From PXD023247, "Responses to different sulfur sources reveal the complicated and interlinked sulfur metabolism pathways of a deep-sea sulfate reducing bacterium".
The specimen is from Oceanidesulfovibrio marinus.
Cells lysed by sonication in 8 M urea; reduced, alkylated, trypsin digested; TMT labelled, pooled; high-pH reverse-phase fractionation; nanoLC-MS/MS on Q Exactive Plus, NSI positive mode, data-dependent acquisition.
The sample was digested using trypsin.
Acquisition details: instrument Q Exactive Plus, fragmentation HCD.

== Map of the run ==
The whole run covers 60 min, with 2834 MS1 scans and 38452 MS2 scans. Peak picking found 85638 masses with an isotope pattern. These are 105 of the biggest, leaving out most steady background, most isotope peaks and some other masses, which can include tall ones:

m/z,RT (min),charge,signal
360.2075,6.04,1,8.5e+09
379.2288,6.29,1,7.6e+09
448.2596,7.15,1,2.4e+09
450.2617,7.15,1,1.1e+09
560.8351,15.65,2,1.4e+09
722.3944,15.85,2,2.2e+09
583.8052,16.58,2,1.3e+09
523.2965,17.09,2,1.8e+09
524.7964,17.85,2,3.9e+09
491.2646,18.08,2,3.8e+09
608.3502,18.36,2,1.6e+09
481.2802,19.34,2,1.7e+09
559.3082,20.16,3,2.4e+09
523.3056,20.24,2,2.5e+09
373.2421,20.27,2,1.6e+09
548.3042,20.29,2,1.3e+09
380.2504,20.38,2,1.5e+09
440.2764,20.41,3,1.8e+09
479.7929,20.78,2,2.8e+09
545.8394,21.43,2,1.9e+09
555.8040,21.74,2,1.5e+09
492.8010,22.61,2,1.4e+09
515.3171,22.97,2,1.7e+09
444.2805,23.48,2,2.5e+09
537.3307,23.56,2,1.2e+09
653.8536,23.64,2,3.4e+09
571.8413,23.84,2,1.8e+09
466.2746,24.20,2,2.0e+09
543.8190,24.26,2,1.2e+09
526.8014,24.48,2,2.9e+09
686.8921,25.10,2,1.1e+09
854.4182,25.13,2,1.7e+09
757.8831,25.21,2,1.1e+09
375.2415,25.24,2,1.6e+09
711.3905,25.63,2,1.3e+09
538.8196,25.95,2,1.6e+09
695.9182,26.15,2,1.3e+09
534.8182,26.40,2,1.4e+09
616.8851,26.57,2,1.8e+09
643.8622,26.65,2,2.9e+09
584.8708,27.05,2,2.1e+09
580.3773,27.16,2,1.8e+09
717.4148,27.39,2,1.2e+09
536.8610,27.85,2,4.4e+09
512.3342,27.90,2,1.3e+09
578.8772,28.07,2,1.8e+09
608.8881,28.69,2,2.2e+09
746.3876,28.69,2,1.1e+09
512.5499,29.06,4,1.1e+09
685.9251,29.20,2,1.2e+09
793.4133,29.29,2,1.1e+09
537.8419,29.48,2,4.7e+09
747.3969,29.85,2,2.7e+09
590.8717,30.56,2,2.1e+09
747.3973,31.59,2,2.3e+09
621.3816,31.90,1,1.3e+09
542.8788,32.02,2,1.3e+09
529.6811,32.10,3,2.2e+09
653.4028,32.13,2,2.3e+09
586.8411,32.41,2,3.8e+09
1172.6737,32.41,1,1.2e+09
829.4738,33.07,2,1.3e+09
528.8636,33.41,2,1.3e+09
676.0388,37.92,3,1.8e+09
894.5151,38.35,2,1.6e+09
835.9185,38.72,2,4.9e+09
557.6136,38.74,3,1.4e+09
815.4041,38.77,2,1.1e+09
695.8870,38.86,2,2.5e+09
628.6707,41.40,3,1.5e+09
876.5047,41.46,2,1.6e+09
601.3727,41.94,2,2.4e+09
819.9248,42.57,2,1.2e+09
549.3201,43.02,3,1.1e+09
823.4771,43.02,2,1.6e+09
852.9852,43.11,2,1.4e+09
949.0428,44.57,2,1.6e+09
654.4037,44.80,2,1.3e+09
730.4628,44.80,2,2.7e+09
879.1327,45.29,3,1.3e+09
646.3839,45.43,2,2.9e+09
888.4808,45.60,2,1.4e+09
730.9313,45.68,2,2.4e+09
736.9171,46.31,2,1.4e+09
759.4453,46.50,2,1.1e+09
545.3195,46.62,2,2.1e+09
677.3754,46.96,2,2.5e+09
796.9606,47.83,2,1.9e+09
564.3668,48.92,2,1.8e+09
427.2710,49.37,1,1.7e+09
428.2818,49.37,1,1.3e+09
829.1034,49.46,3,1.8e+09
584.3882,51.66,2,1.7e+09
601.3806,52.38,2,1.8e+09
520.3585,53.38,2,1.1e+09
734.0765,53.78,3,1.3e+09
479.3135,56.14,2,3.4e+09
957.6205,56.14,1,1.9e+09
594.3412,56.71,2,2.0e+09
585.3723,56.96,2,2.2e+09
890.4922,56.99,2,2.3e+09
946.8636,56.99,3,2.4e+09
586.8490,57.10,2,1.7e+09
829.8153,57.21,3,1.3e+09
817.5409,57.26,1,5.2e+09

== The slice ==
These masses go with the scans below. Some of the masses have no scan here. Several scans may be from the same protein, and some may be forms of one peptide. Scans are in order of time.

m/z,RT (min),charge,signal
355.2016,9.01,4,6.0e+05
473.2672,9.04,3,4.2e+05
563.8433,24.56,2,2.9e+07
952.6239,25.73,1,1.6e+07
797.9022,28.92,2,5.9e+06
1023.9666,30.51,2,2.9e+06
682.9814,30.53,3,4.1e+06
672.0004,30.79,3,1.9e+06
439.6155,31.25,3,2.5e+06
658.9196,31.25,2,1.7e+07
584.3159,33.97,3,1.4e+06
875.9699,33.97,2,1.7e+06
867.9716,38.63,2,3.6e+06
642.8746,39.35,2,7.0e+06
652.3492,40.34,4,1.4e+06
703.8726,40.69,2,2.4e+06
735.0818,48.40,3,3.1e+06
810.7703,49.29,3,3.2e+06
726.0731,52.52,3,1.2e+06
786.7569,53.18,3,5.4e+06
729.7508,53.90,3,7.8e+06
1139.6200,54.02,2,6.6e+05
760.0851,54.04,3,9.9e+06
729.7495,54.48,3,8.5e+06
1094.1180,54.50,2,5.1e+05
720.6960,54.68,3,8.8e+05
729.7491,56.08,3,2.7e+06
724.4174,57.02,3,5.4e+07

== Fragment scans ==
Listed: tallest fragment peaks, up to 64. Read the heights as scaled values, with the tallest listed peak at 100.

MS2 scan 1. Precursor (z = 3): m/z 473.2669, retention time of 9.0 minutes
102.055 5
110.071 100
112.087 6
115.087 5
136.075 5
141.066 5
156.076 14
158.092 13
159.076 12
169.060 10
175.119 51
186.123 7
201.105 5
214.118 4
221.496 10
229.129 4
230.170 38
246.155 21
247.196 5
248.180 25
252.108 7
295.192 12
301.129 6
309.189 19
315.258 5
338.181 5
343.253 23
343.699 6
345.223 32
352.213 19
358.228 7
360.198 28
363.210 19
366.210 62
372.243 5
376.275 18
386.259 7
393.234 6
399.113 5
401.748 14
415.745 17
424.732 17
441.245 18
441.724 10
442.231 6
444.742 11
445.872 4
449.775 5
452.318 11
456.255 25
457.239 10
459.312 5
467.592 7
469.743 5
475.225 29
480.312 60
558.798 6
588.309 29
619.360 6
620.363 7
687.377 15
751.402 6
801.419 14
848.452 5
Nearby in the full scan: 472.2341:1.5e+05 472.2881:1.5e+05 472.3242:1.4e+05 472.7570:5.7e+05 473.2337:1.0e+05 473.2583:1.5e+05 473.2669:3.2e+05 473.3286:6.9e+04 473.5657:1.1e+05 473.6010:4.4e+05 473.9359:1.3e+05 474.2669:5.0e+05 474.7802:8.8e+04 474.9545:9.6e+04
Best hit: [+229.1629]-IHHNVIN[+0.9840]NAR
Match confidence: 0.95
Also possible: [+229.1629]-IHHNVINN[+0.9840]AR (prob. 0.05)
Protein: Right-handed parallel beta-helix repeat-containing protein (E8L03_02975, A0ABX6NBI6)
Peak identities (first sequence): 110.071 -> imm H | 366.210 -> b4++ | 480.312 -> b2 | 175.119 -> y1 | 230.170 -> intact tag | 475.225 -> y4 | 588.309 -> y5 | 360.198 -> y3 | 343.253 -> b1 | 246.155 -> y2 | 309.189 -> b3++ | 415.745 -> b5++ | 687.377 -> y6 | 801.419 -> y7 | 158.092 -> y1-NH3 | 452.318 -> a2 | 252.108 -> internal HN | 467.592 -> parent-NH3+++ | 186.123 -> internal NV-CO | 112.087 -> imm R-NH3 | 442.231 -> internal NVIN[+0.9840] | 469.743 -> y8++ | 315.258 -> a1 | 229.129 -> y2-NH3 | 214.118 -> internal NV

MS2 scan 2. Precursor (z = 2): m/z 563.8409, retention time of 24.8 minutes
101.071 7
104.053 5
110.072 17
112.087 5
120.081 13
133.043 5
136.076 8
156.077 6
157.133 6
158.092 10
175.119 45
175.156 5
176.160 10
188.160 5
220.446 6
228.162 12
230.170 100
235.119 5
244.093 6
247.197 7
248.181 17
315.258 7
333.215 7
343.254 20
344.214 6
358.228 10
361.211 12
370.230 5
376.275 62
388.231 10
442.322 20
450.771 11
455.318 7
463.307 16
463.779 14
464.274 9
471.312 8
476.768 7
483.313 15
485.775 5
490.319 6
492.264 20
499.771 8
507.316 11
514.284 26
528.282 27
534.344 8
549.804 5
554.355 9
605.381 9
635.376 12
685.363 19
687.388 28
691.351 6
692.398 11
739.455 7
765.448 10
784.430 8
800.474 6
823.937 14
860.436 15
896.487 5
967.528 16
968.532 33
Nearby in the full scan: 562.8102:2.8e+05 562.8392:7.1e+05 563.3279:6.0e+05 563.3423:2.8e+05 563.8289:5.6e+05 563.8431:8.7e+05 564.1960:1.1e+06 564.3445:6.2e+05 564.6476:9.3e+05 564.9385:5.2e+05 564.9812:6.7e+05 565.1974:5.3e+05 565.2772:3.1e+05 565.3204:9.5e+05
Best hit: [+229.1629]-LVPAEAAAR
Match confidence: 0.45
Also possible: none
Protein: Histidinol phosphate phosphatase domain-containing protein (DQK91_09415, A0A6P1ZHQ8), if the peptide is right
Peak identities: 230.170 -> intact tag | 175.119 -> y1 | 442.322 -> b2 | 343.254 -> b1 | 685.363 -> y7 | 388.231 -> y4 | 158.092 -> y1-NH3 | 784.430 -> y8 | 739.455 -> b5 | 315.258 -> a1 | 112.087 -> imm R-NH3

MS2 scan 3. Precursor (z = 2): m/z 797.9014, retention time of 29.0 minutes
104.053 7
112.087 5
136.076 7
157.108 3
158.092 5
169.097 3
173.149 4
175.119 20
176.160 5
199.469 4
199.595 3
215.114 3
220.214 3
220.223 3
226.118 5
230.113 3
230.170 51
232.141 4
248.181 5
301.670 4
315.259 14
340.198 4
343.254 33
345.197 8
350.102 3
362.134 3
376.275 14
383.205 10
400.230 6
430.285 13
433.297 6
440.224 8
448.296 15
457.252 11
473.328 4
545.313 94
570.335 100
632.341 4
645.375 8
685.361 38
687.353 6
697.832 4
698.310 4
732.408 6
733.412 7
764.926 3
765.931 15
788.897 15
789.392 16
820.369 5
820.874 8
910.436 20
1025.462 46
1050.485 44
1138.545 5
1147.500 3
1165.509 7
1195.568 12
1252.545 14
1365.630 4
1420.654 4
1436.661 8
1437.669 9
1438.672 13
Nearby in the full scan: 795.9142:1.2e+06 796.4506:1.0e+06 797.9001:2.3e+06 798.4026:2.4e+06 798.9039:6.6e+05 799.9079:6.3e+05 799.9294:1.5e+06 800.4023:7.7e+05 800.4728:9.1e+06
Best hit: [+229.1629]-LSN[+0.9840]SYDDLGPAGR
Match confidence: 0.99
Also possible: none
Protein: Uncharacterized protein (DQK91_09205, A0A6P1ZHL9)
Peak identities: 570.335 -> y6 | 545.313 -> b3 | 230.170 -> intact tag | 1025.462 -> b7 | 1050.485 -> y10 | 685.361 -> y7 | 343.254 -> b1 | 910.436 -> b6 | 175.119 -> y1 | 789.392 -> parent-NH3++ | 788.897 -> parent-H2O++ | 315.259 -> a1 | 1252.545 -> y12 | 430.285 -> b2 | 1195.568 -> b9 | 457.252 -> y5 | 383.205 -> y4-NH3 | 440.224 -> y5-NH3 | 136.076 -> imm Y | 1165.509 -> y11 | 400.230 -> y4 | 1138.545 -> b8 | 112.087 -> imm R-NH3 | 158.092 -> y1-NH3 | 226.118 -> internal GPA | 232.141 -> y2 | 632.341 -> b4 | 157.108 -> y1-H2O | 169.097 -> internal PA | 1147.500 -> y11-H2O | 215.114 -> y2-NH3

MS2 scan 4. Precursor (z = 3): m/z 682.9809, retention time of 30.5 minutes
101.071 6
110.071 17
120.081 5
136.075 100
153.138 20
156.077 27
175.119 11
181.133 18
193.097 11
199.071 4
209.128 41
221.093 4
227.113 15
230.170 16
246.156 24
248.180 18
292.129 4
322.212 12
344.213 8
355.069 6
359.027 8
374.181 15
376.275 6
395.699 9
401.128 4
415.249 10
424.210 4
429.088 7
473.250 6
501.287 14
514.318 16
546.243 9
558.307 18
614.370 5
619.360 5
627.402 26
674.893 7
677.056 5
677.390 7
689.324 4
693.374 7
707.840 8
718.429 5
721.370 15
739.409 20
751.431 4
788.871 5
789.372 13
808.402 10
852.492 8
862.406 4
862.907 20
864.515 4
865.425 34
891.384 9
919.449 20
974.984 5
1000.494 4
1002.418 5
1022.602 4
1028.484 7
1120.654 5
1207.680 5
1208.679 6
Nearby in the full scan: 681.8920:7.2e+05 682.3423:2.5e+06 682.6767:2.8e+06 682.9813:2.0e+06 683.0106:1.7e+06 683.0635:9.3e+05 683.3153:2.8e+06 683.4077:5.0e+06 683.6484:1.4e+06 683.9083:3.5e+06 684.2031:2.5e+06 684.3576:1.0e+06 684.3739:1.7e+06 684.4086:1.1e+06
Best hit: [+229.1629]-GVDGYSGYQSDSEVFAH
Match confidence: 0.99
Also possible: none
Protein: Glutamate synthase (DQK91_01375, A0A6P1ZLE9)
Peak identities: 136.075 -> imm Y | 865.425 -> b7 | 156.077 -> y1 | 558.307 -> b4 | 110.071 -> imm H | 230.170 -> intact tag | 227.113 -> y2 | 721.370 -> b5 | 374.181 -> y3 | 501.287 -> b3 | 808.402 -> b6 | 891.384 -> y8 | 693.374 -> a5 | 1028.484 -> b8 | 101.071 -> imm Q | 473.250 -> y4 | 120.081 -> imm F | 1002.418 -> y9-NH3 | 689.324 -> y6 | 1000.494 -> a8

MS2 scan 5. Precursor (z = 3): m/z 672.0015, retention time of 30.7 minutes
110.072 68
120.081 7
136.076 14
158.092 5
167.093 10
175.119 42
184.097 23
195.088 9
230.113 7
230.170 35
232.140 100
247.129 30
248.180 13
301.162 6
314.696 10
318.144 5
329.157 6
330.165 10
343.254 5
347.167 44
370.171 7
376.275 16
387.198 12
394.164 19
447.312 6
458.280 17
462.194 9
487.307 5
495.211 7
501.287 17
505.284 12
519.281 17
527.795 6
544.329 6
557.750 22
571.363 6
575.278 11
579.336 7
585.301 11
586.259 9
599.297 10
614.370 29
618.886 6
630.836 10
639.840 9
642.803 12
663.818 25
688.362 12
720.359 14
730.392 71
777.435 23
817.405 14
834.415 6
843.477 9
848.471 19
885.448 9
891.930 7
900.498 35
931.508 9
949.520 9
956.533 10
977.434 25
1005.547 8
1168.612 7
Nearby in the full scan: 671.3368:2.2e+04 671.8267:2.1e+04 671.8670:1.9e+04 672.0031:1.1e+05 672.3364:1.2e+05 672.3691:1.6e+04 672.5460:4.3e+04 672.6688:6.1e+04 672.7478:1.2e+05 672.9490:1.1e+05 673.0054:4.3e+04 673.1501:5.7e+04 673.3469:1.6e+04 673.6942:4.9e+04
Best hit: [+229.1629]-GSLGADIGHC[+57.0215]ELIDN[+0.9840]GR
Match confidence: 0.99
Also possible: none
Protein: Right-handed parallel beta-helix repeat-containing protein (E8L03_02975, A0ABX6NBI6)
Peak identities: 232.140 -> y2 | 730.392 -> b6 | 110.072 -> imm H | 347.167 -> y3 | 175.119 -> y1 | 900.498 -> b8 | 230.170 -> intact tag | 663.818 -> b11++ | 977.434 -> y8 | 557.750 -> y9++ | 519.281 -> b9++ | 817.405 -> y7 | 720.359 -> b12++ | 688.362 -> y6 | 642.803 -> y11++ | 575.278 -> y5 | 167.093 -> internal GH-CO | 599.297 -> b10++ | 586.259 -> y10++ | 843.477 -> b7 | 195.088 -> internal GH | 462.194 -> y4 | 891.930 -> b15++ | 544.329 -> b4 | 834.415 -> b14++ | 329.157 -> y3-H2O | 487.307 -> b3 | 158.092 -> y1-NH3

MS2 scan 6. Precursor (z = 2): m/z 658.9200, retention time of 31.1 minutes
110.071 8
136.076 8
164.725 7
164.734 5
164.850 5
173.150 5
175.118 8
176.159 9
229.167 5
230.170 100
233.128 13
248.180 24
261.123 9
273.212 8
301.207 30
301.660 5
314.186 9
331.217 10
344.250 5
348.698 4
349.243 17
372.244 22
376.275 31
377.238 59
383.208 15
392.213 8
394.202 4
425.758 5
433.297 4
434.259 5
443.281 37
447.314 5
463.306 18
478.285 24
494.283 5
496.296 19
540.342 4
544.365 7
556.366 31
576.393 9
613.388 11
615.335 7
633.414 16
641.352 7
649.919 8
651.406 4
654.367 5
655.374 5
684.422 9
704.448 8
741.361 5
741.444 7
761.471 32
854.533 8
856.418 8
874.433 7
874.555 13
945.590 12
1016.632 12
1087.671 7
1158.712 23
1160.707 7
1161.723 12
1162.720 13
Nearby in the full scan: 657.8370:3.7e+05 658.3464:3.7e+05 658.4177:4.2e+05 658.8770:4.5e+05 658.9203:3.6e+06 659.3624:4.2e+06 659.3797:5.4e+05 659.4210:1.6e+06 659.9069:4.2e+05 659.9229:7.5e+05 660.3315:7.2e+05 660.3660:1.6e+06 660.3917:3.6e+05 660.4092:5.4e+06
Best hit: [+229.1629]-AAALGAGLSK[+229.1629]
Match confidence: 0.99
Also possible: none
Protein: Histidinol phosphate phosphatase domain-containing protein (DQK91_09415, A0A6P1ZHQ8)
Peak identities: 230.170 -> intact tag | 443.281 -> b3 | 761.471 -> y6 | 376.275 -> y1 | 556.366 -> b4 | 301.207 -> b1 | 372.244 -> b2 | 463.306 -> y2 | 633.414 -> y4 | 874.555 -> y7 | 945.590 -> y8 | 1016.632 -> y9 | 613.388 -> b5 | 684.422 -> b6 | 576.393 -> y3 | 273.212 -> a1 | 854.533 -> b8 | 649.919 -> parent-H2O++ | 704.448 -> y5 | 741.444 -> b7 | 344.250 -> a2

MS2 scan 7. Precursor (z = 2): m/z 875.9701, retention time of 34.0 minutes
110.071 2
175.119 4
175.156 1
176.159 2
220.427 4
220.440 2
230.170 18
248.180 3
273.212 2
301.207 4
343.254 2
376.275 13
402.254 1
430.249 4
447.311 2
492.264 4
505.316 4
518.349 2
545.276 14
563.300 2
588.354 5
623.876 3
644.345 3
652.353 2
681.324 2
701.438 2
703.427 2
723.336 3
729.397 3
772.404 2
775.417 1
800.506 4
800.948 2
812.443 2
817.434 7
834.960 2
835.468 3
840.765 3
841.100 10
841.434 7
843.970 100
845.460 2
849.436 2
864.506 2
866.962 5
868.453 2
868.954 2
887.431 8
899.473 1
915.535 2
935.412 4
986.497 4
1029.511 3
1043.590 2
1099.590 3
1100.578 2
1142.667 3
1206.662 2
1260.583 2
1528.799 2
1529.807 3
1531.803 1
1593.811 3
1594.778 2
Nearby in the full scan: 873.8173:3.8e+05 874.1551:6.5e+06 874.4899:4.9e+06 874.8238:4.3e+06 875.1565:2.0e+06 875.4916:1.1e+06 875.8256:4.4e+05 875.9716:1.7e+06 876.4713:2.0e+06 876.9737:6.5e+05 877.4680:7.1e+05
Best hit: [+229.1629]-AEDVQDVIM[+15.9949]EK[+229.1629]
Match confidence: 0.99
Also possible: none
Protein: Right-handed parallel beta-helix repeat-containing protein (E8L03_02975, A0ABX6NBI6)
Peak identities: 843.970 -> parent-CH4SO++ | 230.170 -> intact tag | 545.276 -> b3 | 376.275 -> y1 | 887.431 -> b6 | 866.962 -> parent-H2O++ | 588.354 -> y3-CH4SO | 986.497 -> b7 | 430.249 -> b2 | 301.207 -> b1 | 800.506 -> y5-CH4SO | 505.316 -> y2 | 644.345 -> b4 | 1142.667 -> y8-CH4SO | 1099.590 -> b8 | 864.506 -> y5 | 772.404 -> b5 | 273.212 -> a1 | 1206.662 -> y8 | 652.353 -> y3 | 701.438 -> y4-CH4SO | 915.535 -> y6-CH4SO | 1043.590 -> y7-CH4SO | 402.254 -> a2

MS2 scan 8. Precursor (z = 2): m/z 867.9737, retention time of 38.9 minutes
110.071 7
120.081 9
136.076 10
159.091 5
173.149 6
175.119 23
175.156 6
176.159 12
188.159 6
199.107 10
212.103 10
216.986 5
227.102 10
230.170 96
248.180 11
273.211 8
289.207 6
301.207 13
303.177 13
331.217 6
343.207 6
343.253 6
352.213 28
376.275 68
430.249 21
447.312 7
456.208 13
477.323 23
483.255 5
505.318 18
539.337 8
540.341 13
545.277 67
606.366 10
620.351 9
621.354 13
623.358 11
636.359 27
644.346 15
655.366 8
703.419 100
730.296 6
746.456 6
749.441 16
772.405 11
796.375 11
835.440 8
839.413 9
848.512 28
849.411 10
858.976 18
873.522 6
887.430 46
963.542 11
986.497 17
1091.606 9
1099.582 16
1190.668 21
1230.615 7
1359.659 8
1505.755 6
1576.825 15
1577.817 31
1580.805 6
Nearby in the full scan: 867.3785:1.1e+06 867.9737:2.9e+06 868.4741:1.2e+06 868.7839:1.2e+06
Compared with scan 7, this peptide measures about 15.99 Da lighter. Shared peaks include that scan's b3, b4, b5, b6, b7, b8, y1 and y2. Moved by the same mass: that scan's y3 to 636.359, y5 to 848.512, y8 to 1190.668.
Best hit: [+229.1629]-AEDVQDVIMEK[+229.1629]
Match confidence: 0.99
Also possible: none
Protein: Right-handed parallel beta-helix repeat-containing protein (E8L03_02975, A0ABX6NBI6)
Peak identities: 230.170 -> intact tag | 376.275 -> y1 | 545.277 -> b3 | 887.430 -> b6 | 848.512 -> y5 | 636.359 -> y3 | 1190.668 -> y8 | 430.249 -> b2 | 505.318 -> y2 | 986.497 -> b7 | 1099.582 -> b8 | 749.441 -> y4 | 644.346 -> b4 | 301.207 -> b1 | 772.405 -> b5 | 963.542 -> y6 | 1091.606 -> y7 | 1359.659 -> b10 | 273.211 -> a1 | 1230.615 -> b9

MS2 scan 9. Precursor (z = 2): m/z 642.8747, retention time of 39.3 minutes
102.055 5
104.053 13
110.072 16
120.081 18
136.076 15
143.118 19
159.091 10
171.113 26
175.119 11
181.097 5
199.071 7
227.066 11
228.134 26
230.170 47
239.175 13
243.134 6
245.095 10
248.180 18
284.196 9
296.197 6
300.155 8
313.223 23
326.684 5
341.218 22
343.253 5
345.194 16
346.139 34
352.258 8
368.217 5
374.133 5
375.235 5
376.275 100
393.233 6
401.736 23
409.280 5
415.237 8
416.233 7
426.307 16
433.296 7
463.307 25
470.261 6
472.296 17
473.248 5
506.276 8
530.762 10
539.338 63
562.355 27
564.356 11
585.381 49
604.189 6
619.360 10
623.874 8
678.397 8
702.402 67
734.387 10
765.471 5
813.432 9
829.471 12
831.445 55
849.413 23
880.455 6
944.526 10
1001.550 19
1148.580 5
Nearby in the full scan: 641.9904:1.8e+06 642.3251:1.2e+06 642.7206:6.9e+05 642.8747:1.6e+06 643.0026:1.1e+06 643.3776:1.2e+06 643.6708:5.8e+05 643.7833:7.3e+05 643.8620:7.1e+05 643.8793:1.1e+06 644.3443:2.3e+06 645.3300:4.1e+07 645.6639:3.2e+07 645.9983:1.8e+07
Best hit: LGLGLEYYK[+229.1629]
Match confidence: 0.99
Also possible: none
Protein: Glutamate synthase (DQK91_01375, A0A6P1ZLE9)
Peak identities: 376.275 -> y1 | 702.402 -> y3 | 539.338 -> y2 | 831.445 -> y4 | 230.170 -> intact tag | 171.113 -> b2 | 228.134 -> internal GLG | 313.223 -> a4 | 341.218 -> b4 | 1001.550 -> y6 | 143.118 -> a2 | 136.076 -> imm Y | 944.526 -> y5 | 813.432 -> y4-H2O | 284.196 -> b3 | 300.155 -> internal GLE | 102.055 -> imm E

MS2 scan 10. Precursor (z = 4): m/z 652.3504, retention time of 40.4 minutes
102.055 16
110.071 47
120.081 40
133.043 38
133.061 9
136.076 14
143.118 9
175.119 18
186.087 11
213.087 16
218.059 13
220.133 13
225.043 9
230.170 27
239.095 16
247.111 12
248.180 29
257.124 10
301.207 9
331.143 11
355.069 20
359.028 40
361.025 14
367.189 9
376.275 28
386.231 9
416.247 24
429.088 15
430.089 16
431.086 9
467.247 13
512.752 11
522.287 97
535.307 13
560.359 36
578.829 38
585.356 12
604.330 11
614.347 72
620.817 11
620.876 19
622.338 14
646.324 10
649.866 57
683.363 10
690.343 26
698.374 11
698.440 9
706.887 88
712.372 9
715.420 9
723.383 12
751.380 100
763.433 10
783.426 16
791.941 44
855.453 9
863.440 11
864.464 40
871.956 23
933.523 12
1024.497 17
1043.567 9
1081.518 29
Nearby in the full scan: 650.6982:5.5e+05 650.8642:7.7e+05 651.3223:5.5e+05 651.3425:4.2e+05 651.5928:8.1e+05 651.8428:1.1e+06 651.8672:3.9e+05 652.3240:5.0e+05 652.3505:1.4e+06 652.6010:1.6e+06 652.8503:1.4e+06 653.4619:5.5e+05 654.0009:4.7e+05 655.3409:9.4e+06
Best hit: [+229.1629]-AFSSEIC[+57.0215]GLNAAIPDRDPSK[+229.1629]
Match confidence: 0.99
Also possible: none
Protein: Glutamate synthase (DQK91_01375, A0A6P1ZLE9)
Peak identities: 751.380 -> b5 | 522.287 -> y7++ | 706.887 -> y11++ | 614.347 -> y9++ | 649.866 -> y10++ | 791.941 -> y13++ | 864.464 -> b6 | 120.081 -> imm F | 133.043 -> imm C(cam) | 578.829 -> y8++ | 560.359 -> y3 | 1081.518 -> b8 | 376.275 -> y1 | 230.170 -> intact tag | 416.247 -> y5++ | 871.956 -> y14++ | 1024.497 -> b7 | 102.055 -> imm E | 783.426 -> y13-NH3++ | 213.087 -> internal PD | 622.338 -> b4 | 218.059 -> internal C[+57.0215]G | 535.307 -> b3 | 723.383 -> a5 | 186.087 -> internal NA | 698.374 -> y11-NH3++ | 331.143 -> internal IC[+57.0215]G | 604.330 -> b4-H2O | 863.440 -> y14-NH3++ | 257.124 -> internal NAA | 763.433 -> y12++ | 1043.567 -> y7 | 301.207 -> b1

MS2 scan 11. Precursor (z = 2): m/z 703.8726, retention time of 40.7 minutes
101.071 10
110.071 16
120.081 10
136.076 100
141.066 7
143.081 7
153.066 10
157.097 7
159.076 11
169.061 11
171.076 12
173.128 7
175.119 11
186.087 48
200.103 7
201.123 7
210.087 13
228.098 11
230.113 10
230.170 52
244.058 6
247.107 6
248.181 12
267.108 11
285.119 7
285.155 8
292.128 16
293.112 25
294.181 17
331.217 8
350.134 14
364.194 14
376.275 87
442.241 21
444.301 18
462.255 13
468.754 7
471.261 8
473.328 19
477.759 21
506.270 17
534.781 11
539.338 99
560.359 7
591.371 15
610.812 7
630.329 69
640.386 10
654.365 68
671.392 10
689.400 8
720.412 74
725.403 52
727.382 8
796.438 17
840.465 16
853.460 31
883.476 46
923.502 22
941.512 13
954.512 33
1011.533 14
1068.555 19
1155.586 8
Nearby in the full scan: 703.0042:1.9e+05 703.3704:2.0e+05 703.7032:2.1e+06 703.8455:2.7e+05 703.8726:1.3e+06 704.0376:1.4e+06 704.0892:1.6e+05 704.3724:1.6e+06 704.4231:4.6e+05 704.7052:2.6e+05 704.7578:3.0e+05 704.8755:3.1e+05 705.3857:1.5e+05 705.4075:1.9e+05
Best hit: [+229.1629]-EVGDPLTVGQY
Match confidence: 0.75
Also possible: none
Protein: Glutamate synthase (DQK91_01375, A0A6P1ZLE9), if the peptide is right
Peak identities: 136.076 -> imm Y | 630.329 -> b4 | 230.170 -> intact tag | 293.112 -> y2-NH3 | 923.502 -> b7-H2O | 840.465 -> b6 | 292.128 -> y2-H2O | 350.134 -> y3-NH3 | 941.512 -> b7 | 101.071 -> imm Q | 727.382 -> b5 | 331.217 -> a1

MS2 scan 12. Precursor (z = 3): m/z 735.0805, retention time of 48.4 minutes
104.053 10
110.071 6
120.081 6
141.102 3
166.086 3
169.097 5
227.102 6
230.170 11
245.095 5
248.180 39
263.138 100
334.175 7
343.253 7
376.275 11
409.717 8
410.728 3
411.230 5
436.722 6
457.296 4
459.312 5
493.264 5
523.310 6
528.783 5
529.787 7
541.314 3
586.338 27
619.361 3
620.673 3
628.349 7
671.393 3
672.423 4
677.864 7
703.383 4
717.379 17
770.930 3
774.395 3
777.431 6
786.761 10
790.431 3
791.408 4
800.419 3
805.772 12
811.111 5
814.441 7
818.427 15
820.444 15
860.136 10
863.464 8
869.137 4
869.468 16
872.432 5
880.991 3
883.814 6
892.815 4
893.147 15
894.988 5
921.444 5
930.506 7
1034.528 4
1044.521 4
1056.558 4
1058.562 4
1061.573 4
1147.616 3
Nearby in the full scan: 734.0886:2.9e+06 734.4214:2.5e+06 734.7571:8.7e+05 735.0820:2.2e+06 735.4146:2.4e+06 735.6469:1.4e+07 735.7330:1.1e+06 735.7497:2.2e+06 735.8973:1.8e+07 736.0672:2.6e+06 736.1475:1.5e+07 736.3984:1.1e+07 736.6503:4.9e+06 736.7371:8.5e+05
Best hit: [+229.1629]-DPVSPM[+15.9949]LAINALNVM[+15.9949]K[+229.1629]
Match confidence: 0.90
Also possible: none
Protein: Glutamate synthase (DQK91_01375, A0A6P1ZLE9)
Peak identities: 230.170 -> intact tag | 376.275 -> y1 | 104.053 -> imm M | 628.349 -> b4 | 523.310 -> y2 | 872.432 -> b6 | 459.312 -> y2-CH4SO | 672.423 -> y4-CH4SO | 1056.558 -> b8 | 541.314 -> b3

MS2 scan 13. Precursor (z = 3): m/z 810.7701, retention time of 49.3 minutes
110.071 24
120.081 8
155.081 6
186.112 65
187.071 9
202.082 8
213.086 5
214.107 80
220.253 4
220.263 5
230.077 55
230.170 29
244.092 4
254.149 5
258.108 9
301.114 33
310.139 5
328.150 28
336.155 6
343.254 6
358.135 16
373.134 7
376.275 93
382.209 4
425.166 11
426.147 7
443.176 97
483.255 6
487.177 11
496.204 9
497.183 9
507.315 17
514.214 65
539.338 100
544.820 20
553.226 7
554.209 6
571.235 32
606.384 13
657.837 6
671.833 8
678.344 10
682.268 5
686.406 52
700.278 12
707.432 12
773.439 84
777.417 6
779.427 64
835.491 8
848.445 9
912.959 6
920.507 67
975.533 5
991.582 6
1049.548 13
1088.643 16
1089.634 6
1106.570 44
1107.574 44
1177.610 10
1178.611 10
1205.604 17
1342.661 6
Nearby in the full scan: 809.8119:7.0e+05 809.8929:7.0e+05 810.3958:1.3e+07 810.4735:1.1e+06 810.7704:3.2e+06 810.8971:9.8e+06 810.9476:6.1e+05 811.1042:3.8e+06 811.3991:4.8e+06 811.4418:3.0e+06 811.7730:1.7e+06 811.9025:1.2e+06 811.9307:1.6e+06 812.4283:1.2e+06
Best hit: unidentified

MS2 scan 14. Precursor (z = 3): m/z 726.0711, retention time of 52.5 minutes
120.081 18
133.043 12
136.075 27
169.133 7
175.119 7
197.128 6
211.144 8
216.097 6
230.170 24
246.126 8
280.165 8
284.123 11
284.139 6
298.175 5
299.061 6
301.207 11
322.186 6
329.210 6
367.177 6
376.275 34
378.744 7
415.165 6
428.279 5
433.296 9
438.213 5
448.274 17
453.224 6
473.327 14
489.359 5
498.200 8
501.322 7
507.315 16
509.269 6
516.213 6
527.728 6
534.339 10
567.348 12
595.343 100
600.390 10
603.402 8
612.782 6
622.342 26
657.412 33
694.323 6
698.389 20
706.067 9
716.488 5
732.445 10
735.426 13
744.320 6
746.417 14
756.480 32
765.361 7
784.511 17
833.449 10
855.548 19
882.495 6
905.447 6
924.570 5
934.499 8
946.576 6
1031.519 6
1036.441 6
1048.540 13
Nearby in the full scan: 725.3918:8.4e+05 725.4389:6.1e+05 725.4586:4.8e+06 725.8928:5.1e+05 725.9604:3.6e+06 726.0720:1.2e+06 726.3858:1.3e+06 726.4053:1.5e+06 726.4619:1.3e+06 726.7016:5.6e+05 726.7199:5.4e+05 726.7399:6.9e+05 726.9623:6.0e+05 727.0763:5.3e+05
Best hit: [+229.1629]-TVAVGVVC[+57.0215]LNTSPDLVFR
Match confidence: 0.99
Also possible: none
Protein: Right-handed parallel beta-helix repeat-containing protein (E8L03_02975, A0ABX6NBI6)
Peak identities: 657.412 -> b5 | 756.480 -> b6 | 230.170 -> intact tag | 855.548 -> b7 | 120.081 -> imm F | 473.327 -> a3 | 746.417 -> y6 | 1048.540 -> y9 | 133.043 -> imm C(cam) | 534.339 -> y4 | 833.449 -> y7 | 600.390 -> b4 | 934.499 -> y8 | 501.322 -> b3 | 175.119 -> y1 | 1031.519 -> y9-NH3 | 322.186 -> y2

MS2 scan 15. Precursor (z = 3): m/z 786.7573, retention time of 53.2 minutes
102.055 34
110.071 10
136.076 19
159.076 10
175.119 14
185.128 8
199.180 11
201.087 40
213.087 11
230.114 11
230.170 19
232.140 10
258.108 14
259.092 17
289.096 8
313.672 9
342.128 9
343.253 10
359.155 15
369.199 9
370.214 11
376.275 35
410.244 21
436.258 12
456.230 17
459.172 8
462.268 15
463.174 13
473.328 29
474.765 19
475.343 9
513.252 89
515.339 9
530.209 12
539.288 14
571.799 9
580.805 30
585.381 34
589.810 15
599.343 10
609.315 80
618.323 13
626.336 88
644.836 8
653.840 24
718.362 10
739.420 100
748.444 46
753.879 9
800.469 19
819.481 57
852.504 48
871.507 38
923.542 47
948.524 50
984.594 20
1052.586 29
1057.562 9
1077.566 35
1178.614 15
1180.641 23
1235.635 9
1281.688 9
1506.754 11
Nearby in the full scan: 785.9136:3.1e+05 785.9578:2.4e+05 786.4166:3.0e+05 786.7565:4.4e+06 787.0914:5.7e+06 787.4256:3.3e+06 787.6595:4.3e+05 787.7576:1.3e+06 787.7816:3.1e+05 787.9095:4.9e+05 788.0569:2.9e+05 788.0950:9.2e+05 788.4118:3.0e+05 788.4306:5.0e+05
Best hit: [+229.1629]-ILEYAEETGAEAIIIGSHGR
Match confidence: 0.99
Also possible: none
Protein: Universal stress protein (DQK91_03700, A0A6P1ZKZ7)
Peak identities: 739.420 -> y7 | 513.252 -> y5 | 626.336 -> y6 | 609.315 -> y6-NH3 | 819.481 -> b5 | 948.524 -> b6 | 852.504 -> y8 | 923.542 -> y9 | 748.444 -> b4 | 201.087 -> internal AE | 1077.566 -> b7 | 585.381 -> b3 | 102.055 -> imm E | 1052.586 -> y10 | 1180.641 -> y12 | 136.076 -> imm Y | 230.170 -> intact tag | 456.230 -> y4 | 259.092 -> internal EE | 359.155 -> internal ETGA | 1178.614 -> b8 | 175.119 -> y1 | 258.108 -> internal GAE | 370.214 -> y7++ | 1506.754 -> b12 | 230.114 -> internal TGA | 343.253 -> b1 | 110.071 -> imm H | 232.140 -> y2 | 159.076 -> internal TG | 313.672 -> y6++ | 1281.688 -> y13 | 369.199 -> y3 | 1235.635 -> b9 | 185.128 -> internal AI

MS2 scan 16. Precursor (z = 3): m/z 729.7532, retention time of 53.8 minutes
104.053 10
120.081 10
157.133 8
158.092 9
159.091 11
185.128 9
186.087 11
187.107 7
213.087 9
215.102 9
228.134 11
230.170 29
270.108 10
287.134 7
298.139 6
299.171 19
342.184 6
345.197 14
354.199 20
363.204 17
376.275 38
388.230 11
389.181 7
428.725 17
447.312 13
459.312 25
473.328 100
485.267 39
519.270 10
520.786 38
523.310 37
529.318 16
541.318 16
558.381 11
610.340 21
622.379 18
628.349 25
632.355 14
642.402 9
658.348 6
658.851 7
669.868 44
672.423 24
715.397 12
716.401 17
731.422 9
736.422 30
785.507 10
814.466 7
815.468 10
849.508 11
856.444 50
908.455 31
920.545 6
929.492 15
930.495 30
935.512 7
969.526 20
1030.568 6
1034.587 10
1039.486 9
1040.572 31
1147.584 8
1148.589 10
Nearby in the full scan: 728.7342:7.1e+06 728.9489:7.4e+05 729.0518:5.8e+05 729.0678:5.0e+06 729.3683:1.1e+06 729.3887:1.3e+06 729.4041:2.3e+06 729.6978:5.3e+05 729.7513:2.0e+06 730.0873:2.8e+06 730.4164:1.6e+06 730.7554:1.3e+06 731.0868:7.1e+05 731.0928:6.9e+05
Relative to scan 12, the neutral mass is about 15.98 Da lighter. Shared peaks include scan 12's b3, b4, y1 and y2. Shifted by that mass: scan 12's b6 to 856.444, b8 to 1040.572.
Best hit: [+229.1629]-DPVSPMLAINALNVM[+15.9949]K[+229.1629]
Match confidence: 0.90
Also possible: none
Protein: Glutamate synthase (DQK91_01375, A0A6P1ZLE9)
Peak identities: 856.444 -> b6 | 376.275 -> y1 | 523.310 -> y2 | 1040.572 -> b8 | 736.422 -> y4 | 230.170 -> intact tag | 628.349 -> b4 | 459.312 -> y2-CH4SO | 672.423 -> y4-CH4SO | 610.340 -> b4-H2O | 969.526 -> b7 | 299.171 -> internal AIN | 622.379 -> y3 | 541.318 -> b3 | 345.197 -> b1 | 849.508 -> y5 | 558.381 -> y3-CH4SO | 785.507 -> y5-CH4SO | 1034.587 -> y7 | 104.053 -> imm M | 342.184 -> internal PML | 920.545 -> y6
Looks chimeric with: [+229.1629]-LYASEDMPDGFVIMGVGR/3 at m/z 729.37, with 388.230 -> y4 | 519.270 -> y5 | 632.355 -> y6 | 731.422 -> y7 | 908.455 -> b6 | 935.512 -> y9 | 1147.584 -> y11

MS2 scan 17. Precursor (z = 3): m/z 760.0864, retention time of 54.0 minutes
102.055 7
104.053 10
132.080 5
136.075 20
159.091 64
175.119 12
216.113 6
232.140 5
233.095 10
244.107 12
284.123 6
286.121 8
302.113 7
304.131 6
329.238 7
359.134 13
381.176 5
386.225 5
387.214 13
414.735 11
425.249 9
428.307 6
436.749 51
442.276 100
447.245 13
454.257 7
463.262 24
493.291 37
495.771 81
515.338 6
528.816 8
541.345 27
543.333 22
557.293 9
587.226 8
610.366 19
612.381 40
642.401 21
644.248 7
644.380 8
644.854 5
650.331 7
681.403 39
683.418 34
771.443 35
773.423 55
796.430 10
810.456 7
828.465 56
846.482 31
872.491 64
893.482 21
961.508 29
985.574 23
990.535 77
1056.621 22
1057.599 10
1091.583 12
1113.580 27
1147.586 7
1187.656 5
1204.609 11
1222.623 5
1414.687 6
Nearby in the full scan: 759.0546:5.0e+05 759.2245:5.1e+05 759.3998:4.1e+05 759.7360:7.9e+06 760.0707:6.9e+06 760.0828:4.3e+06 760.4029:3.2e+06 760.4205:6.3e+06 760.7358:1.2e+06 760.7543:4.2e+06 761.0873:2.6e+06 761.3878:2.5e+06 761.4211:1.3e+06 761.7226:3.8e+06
Best hit: [+229.1629]-ATLEEVLAMTPPDAPGPIAR
Match confidence: 0.99
Also possible: none
Protein: Right-handed parallel beta-helix repeat-containing protein (E8L03_02975, A0ABX6NBI6)
Peak identities: 495.771 -> y10++ | 990.535 -> y10 | 872.491 -> b6 | 773.423 -> b5 | 681.403 -> y7 | 985.574 -> b7 | 1056.621 -> b8 | 893.482 -> y9 | 610.366 -> y6 | 447.245 -> y9++ | 1091.583 -> y11 | 175.119 -> y1 | 1204.609 -> y12-H2O | 104.053 -> imm M | 796.430 -> y8 | 644.380 -> b4 | 286.121 -> internal AMT-H2O | 102.055 -> imm E | 284.123 -> internal PDA | 304.131 -> internal AMT | 515.338 -> b3 | 381.176 -> internal PPDA | 1222.623 -> y12 | 1187.656 -> b9

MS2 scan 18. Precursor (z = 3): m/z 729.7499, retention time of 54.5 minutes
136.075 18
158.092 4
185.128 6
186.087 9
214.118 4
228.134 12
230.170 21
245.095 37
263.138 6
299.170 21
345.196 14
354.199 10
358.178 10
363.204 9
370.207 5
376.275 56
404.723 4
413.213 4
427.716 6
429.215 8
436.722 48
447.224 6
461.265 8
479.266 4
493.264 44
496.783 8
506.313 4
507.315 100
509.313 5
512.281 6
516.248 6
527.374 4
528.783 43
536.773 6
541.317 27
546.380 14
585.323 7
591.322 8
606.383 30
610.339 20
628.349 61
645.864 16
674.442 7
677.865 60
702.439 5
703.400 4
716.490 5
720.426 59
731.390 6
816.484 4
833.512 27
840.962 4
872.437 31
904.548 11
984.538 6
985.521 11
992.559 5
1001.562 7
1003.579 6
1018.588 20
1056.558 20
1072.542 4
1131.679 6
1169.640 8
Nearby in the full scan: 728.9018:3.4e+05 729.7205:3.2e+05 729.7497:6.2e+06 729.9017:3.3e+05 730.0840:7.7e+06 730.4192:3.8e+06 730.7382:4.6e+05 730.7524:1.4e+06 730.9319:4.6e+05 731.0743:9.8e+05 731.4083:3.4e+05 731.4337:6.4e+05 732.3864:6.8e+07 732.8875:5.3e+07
Same precursor as scan 16. A modification may sit on another residue here, which would move the fragments between the two sites. Shared peaks include that scan's b1, b3, b4 and y1.
Best hit: [+229.1629]-DPVSPM[+15.9949]LAINALNVMK[+229.1629]
Match confidence: 0.99
Also possible: none
Protein: Glutamate synthase (DQK91_01375, A0A6P1ZLE9)
Peak identities: 507.315 -> y2 | 628.349 -> b4 | 720.426 -> y4 | 376.275 -> y1 | 245.095 -> internal PM[+15.9949] | 872.437 -> b6 | 606.383 -> y3 | 541.317 -> b3 | 833.512 -> y5 | 230.170 -> intact tag | 299.170 -> internal AIN | 1056.558 -> b8 | 610.339 -> b4-H2O | 1018.588 -> y7 | 345.196 -> b1 | 228.134 -> internal IN | 904.548 -> y6 | 985.521 -> b7 | 358.178 -> internal PM[+15.9949]L | 186.087 -> internal NA | 429.215 -> internal PM[+15.9949]LA | 1169.640 -> b9 | 1001.562 -> y7-NH3 | 185.128 -> internal LA | 1131.679 -> y8 | 370.207 -> internal AINA | 992.559 -> b8-CH4SO | 816.484 -> y5-NH3 | 703.400 -> y4-NH3 | 413.213 -> internal NALN | 158.092 -> internal NA-CO | 214.118 -> internal NV
Looks chimeric with: [+229.1629]-IAIFYENNDYGIGLK[+229.1629]/3 at m/z 730.08, with 527.374 -> b3 | 546.380 -> y3 | 674.442 -> b4 | 716.490 -> y5

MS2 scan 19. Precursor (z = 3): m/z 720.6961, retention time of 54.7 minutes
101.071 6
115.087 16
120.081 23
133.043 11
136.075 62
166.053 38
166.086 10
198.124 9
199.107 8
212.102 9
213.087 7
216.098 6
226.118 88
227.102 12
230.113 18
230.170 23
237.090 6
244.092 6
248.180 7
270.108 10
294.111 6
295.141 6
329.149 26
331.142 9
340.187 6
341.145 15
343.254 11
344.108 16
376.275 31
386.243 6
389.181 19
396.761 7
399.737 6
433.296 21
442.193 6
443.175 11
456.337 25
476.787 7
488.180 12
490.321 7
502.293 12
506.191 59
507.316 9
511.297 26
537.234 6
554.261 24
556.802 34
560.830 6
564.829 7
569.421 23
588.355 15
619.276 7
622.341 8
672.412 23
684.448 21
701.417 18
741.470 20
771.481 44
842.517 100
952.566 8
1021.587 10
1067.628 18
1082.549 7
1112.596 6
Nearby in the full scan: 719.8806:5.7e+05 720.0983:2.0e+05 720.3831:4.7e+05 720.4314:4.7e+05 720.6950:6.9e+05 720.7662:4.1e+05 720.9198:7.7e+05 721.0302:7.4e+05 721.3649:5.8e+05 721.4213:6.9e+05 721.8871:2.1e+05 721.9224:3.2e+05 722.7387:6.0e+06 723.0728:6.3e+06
Best hit: [+229.1629]-LIIDGPNC[+57.0215]VIGC[+57.0215]LPDGAM[+15.9949]
Match confidence: 0.99
Also possible: none
Protein: Glutamate synthase (DQK91_01375, A0A6P1ZLE9)
Peak identities: 506.191 -> y5 | 166.053 -> y1 | 456.337 -> b2 | 569.421 -> b3 | 230.170 -> intact tag | 684.448 -> b4 | 741.470 -> b5 | 230.113 -> y3-CH4SO | 341.145 -> internal PDGA | 488.180 -> y5-H2O | 133.043 -> imm C(cam) | 343.254 -> b1 | 270.108 -> internal DGP | 331.142 -> internal IGC[+57.0215] | 952.566 -> b7 | 619.276 -> y6 | 237.090 -> y2 | 1112.596 -> b8 | 294.111 -> y3 | 244.092 -> internal DGA | 442.193 -> y5-CH4SO

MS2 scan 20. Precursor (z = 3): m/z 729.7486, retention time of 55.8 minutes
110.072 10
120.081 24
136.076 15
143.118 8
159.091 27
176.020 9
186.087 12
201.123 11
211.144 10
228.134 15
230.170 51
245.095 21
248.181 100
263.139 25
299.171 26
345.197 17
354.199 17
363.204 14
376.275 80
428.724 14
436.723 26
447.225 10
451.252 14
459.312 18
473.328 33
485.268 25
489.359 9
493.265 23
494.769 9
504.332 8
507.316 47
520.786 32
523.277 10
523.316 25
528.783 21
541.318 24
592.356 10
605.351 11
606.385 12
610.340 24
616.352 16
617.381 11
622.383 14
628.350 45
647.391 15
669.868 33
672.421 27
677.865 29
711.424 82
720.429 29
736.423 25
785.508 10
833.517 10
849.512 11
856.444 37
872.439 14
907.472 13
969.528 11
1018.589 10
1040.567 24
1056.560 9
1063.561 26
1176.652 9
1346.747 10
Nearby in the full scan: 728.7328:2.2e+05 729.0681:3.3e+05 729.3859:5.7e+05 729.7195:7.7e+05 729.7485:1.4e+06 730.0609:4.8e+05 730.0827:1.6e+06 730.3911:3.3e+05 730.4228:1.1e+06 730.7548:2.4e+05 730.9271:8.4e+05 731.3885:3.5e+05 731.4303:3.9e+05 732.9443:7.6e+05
The same precursor as scan 18. The peaks in common include that scan's b6, b8, y1, y2, y3, y4, y5 and y7.
Best hit: [+229.1629]-DPVSPM[+15.9949]LAINALNVMK[+229.1629]
Match confidence: 0.70
Also possible: [+229.1629]-DPVSPMLAINALNVM[+15.9949]K[+229.1629] (prob. 0.30)
Protein: Glutamate synthase (DQK91_01375, A0A6P1ZLE9)
Peak identities (first sequence): 376.275 -> y1 | 230.170 -> intact tag | 507.316 -> y2 | 628.350 -> b4 | 720.429 -> y4 | 299.171 -> internal AIN | 610.340 -> b4-H2O | 541.318 -> b3 | 345.197 -> b1 | 872.439 -> b6 | 606.385 -> y3 | 833.517 -> y5 | 1018.589 -> y7 | 1056.560 -> b8

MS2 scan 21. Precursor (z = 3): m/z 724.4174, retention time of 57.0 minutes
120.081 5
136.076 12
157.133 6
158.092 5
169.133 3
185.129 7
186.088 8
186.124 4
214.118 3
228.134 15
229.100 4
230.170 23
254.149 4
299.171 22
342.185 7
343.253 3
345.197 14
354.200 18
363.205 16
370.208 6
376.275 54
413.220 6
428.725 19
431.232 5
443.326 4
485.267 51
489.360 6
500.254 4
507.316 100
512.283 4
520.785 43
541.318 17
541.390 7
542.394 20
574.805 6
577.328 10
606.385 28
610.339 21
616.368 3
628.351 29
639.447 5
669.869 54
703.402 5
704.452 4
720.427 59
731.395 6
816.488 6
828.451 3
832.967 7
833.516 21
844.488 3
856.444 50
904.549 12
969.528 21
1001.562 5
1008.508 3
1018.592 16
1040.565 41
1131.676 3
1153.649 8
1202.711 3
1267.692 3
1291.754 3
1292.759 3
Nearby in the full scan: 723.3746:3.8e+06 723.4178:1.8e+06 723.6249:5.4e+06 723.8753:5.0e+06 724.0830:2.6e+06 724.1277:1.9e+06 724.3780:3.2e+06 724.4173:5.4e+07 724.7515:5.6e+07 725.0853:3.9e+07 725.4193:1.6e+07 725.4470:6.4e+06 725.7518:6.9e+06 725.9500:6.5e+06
Compared with scan 18, this peptide measures about 16.00 Da lighter. The peaks in common include that scan's y1, y2, y3, y4, y5, y6, y7 and y8. Moved by the same mass: scan 18's b6 to 856.444, b7 to 969.528, b8 to 1040.565, b9 to 1153.649.
Best hit: [+229.1629]-DPVSPMLAINALNVMK[+229.1629]
Match confidence: 0.99
Also possible: none
Protein: Glutamate synthase (DQK91_01375, A0A6P1ZLE9)
Peak identities: 507.316 -> y2 | 720.427 -> y4 | 376.275 -> y1 | 856.444 -> b6 | 1040.565 -> b8 | 628.351 -> b4 | 606.385 -> y3 | 230.170 -> intact tag | 299.171 -> internal AIN | 610.339 -> b4-H2O | 833.516 -> y5 | 969.528 -> b7 | 541.318 -> b3 | 1018.592 -> y7 | 228.134 -> internal IN | 345.197 -> b1 | 904.549 -> y6 | 186.088 -> internal NA | 1153.649 -> b9 | 342.185 -> internal PML | 185.129 -> internal LA | 816.488 -> y5-NH3 | 413.220 -> internal PMLA | 157.133 -> internal LA-CO | 370.208 -> internal AINA | 1001.562 -> y7-NH3 | 703.402 -> y4-NH3 | 158.092 -> internal NA-CO | 229.100 -> internal PM | 186.124 -> internal NV-CO | 1131.676 -> y8 | 828.451 -> a6 | 1267.692 -> b10 | 214.118 -> internal NV | 1202.711 -> y9

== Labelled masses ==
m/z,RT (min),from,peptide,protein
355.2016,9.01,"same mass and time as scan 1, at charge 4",[+229.1629]-IHHNVIN[+0.9840]NAR (site uncertain),Right-handed parallel beta-helix repeat-containing protein (A0ABX6NBI6)
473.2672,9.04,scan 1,[+229.1629]-IHHNVIN[+0.9840]NAR (site uncertain),Right-handed parallel beta-helix repeat-containing protein (A0ABX6NBI6)
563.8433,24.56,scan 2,[+229.1629]-LVPAEAAAR (only a guess),"Histidinol phosphate phosphatase domain-containing protein (A0A6P1ZHQ8), if the peptide is right"
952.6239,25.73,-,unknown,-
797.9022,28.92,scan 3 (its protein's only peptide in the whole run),[+229.1629]-LSN[+0.9840]SYDDLGPAGR,Uncharacterized protein (A0A6P1ZHL9) (rests on one peptide)
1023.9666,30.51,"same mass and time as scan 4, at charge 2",[+229.1629]-GVDGYSGYQSDSEVFAH,Glutamate synthase (A0A6P1ZLE9)
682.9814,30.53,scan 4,[+229.1629]-GVDGYSGYQSDSEVFAH,Glutamate synthase (A0A6P1ZLE9)
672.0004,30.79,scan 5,[+229.1629]-GSLGADIGHC[+57.0215]ELIDN[+0.9840]GR,Right-handed parallel beta-helix repeat-containing protein (A0ABX6NBI6)
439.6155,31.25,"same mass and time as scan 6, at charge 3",[+229.1629]-AAALGAGLSK[+229.1629],Histidinol phosphate phosphatase domain-containing protein (A0A6P1ZHQ8)
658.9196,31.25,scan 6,[+229.1629]-AAALGAGLSK[+229.1629],Histidinol phosphate phosphatase domain-containing protein (A0A6P1ZHQ8)
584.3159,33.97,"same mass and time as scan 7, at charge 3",[+229.1629]-AEDVQDVIM[+15.9949]EK[+229.1629],Right-handed parallel beta-helix repeat-containing protein (A0ABX6NBI6)
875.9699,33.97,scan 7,[+229.1629]-AEDVQDVIM[+15.9949]EK[+229.1629],Right-handed parallel beta-helix repeat-containing protein (A0ABX6NBI6)
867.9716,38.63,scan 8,[+229.1629]-AEDVQDVIMEK[+229.1629],Right-handed parallel beta-helix repeat-containing protein (A0ABX6NBI6)
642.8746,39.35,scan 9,LGLGLEYYK[+229.1629],Glutamate synthase (A0A6P1ZLE9)
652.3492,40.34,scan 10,[+229.1629]-AFSSEIC[+57.0215]GLNAAIPDRDPSK[+229.1629],Glutamate synthase (A0A6P1ZLE9)
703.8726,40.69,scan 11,[+229.1629]-EVGDPLTVGQY (uncertain),"Glutamate synthase (A0A6P1ZLE9), if the peptide is right"
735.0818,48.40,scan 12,[+229.1629]-DPVSPM[+15.9949]LAINALNVM[+15.9949]K[+229.1629],Glutamate synthase (A0A6P1ZLE9)
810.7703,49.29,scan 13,unknown,-
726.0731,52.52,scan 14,[+229.1629]-TVAVGVVC[+57.0215]LNTSPDLVFR,Right-handed parallel beta-helix repeat-containing protein (A0ABX6NBI6)
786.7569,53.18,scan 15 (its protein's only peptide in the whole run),[+229.1629]-ILEYAEETGAEAIIIGSHGR,Universal stress protein (A0A6P1ZKZ7) (rests on one peptide)
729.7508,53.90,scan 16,[+229.1629]-DPVSPMLAINALNVM[+15.9949]K[+229.1629],Glutamate synthase (A0A6P1ZLE9)
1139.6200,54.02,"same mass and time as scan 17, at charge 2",[+229.1629]-ATLEEVLAMTPPDAPGPIAR,Right-handed parallel beta-helix repeat-containing protein (A0ABX6NBI6)
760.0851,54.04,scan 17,[+229.1629]-ATLEEVLAMTPPDAPGPIAR,Right-handed parallel beta-helix repeat-containing protein (A0ABX6NBI6)
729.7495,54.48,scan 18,[+229.1629]-DPVSPM[+15.9949]LAINALNVMK[+229.1629],Glutamate synthase (A0A6P1ZLE9)
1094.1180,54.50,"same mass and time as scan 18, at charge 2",[+229.1629]-DPVSPM[+15.9949]LAINALNVMK[+229.1629],Glutamate synthase (A0A6P1ZLE9)
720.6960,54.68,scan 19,[+229.1629]-LIIDGPNC[+57.0215]VIGC[+57.0215]LPDGAM[+15.9949],Glutamate synthase (A0A6P1ZLE9)
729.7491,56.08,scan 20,[+229.1629]-DPVSPM[+15.9949]LAINALNVMK[+229.1629] (site uncertain),Glutamate synthase (A0A6P1ZLE9)
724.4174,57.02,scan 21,[+229.1629]-DPVSPMLAINALNVMK[+229.1629],Glutamate synthase (A0A6P1ZLE9)

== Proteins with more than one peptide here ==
- Scans 1, 5, 7, 8, 14 and 17: 5 peptides of Right-handed parallel beta-helix repeat-containing protein (E8L03_02975, A0ABX6NBI6). These scans cover residues 42-61, 202-218, 245-254, 404-421 and 496-506 of its 605 residues.
- Scans 4, 9, 10, 12, 16, 18, 19, 20 and 21: 5 peptides of Glutamate synthase (DQK91_01375, A0A6P1ZLE9). These scans cover residues 11-26, 223-239, 248-256, 286-303 and 325-344 of its 376 residues. Scan 11 may belong here too.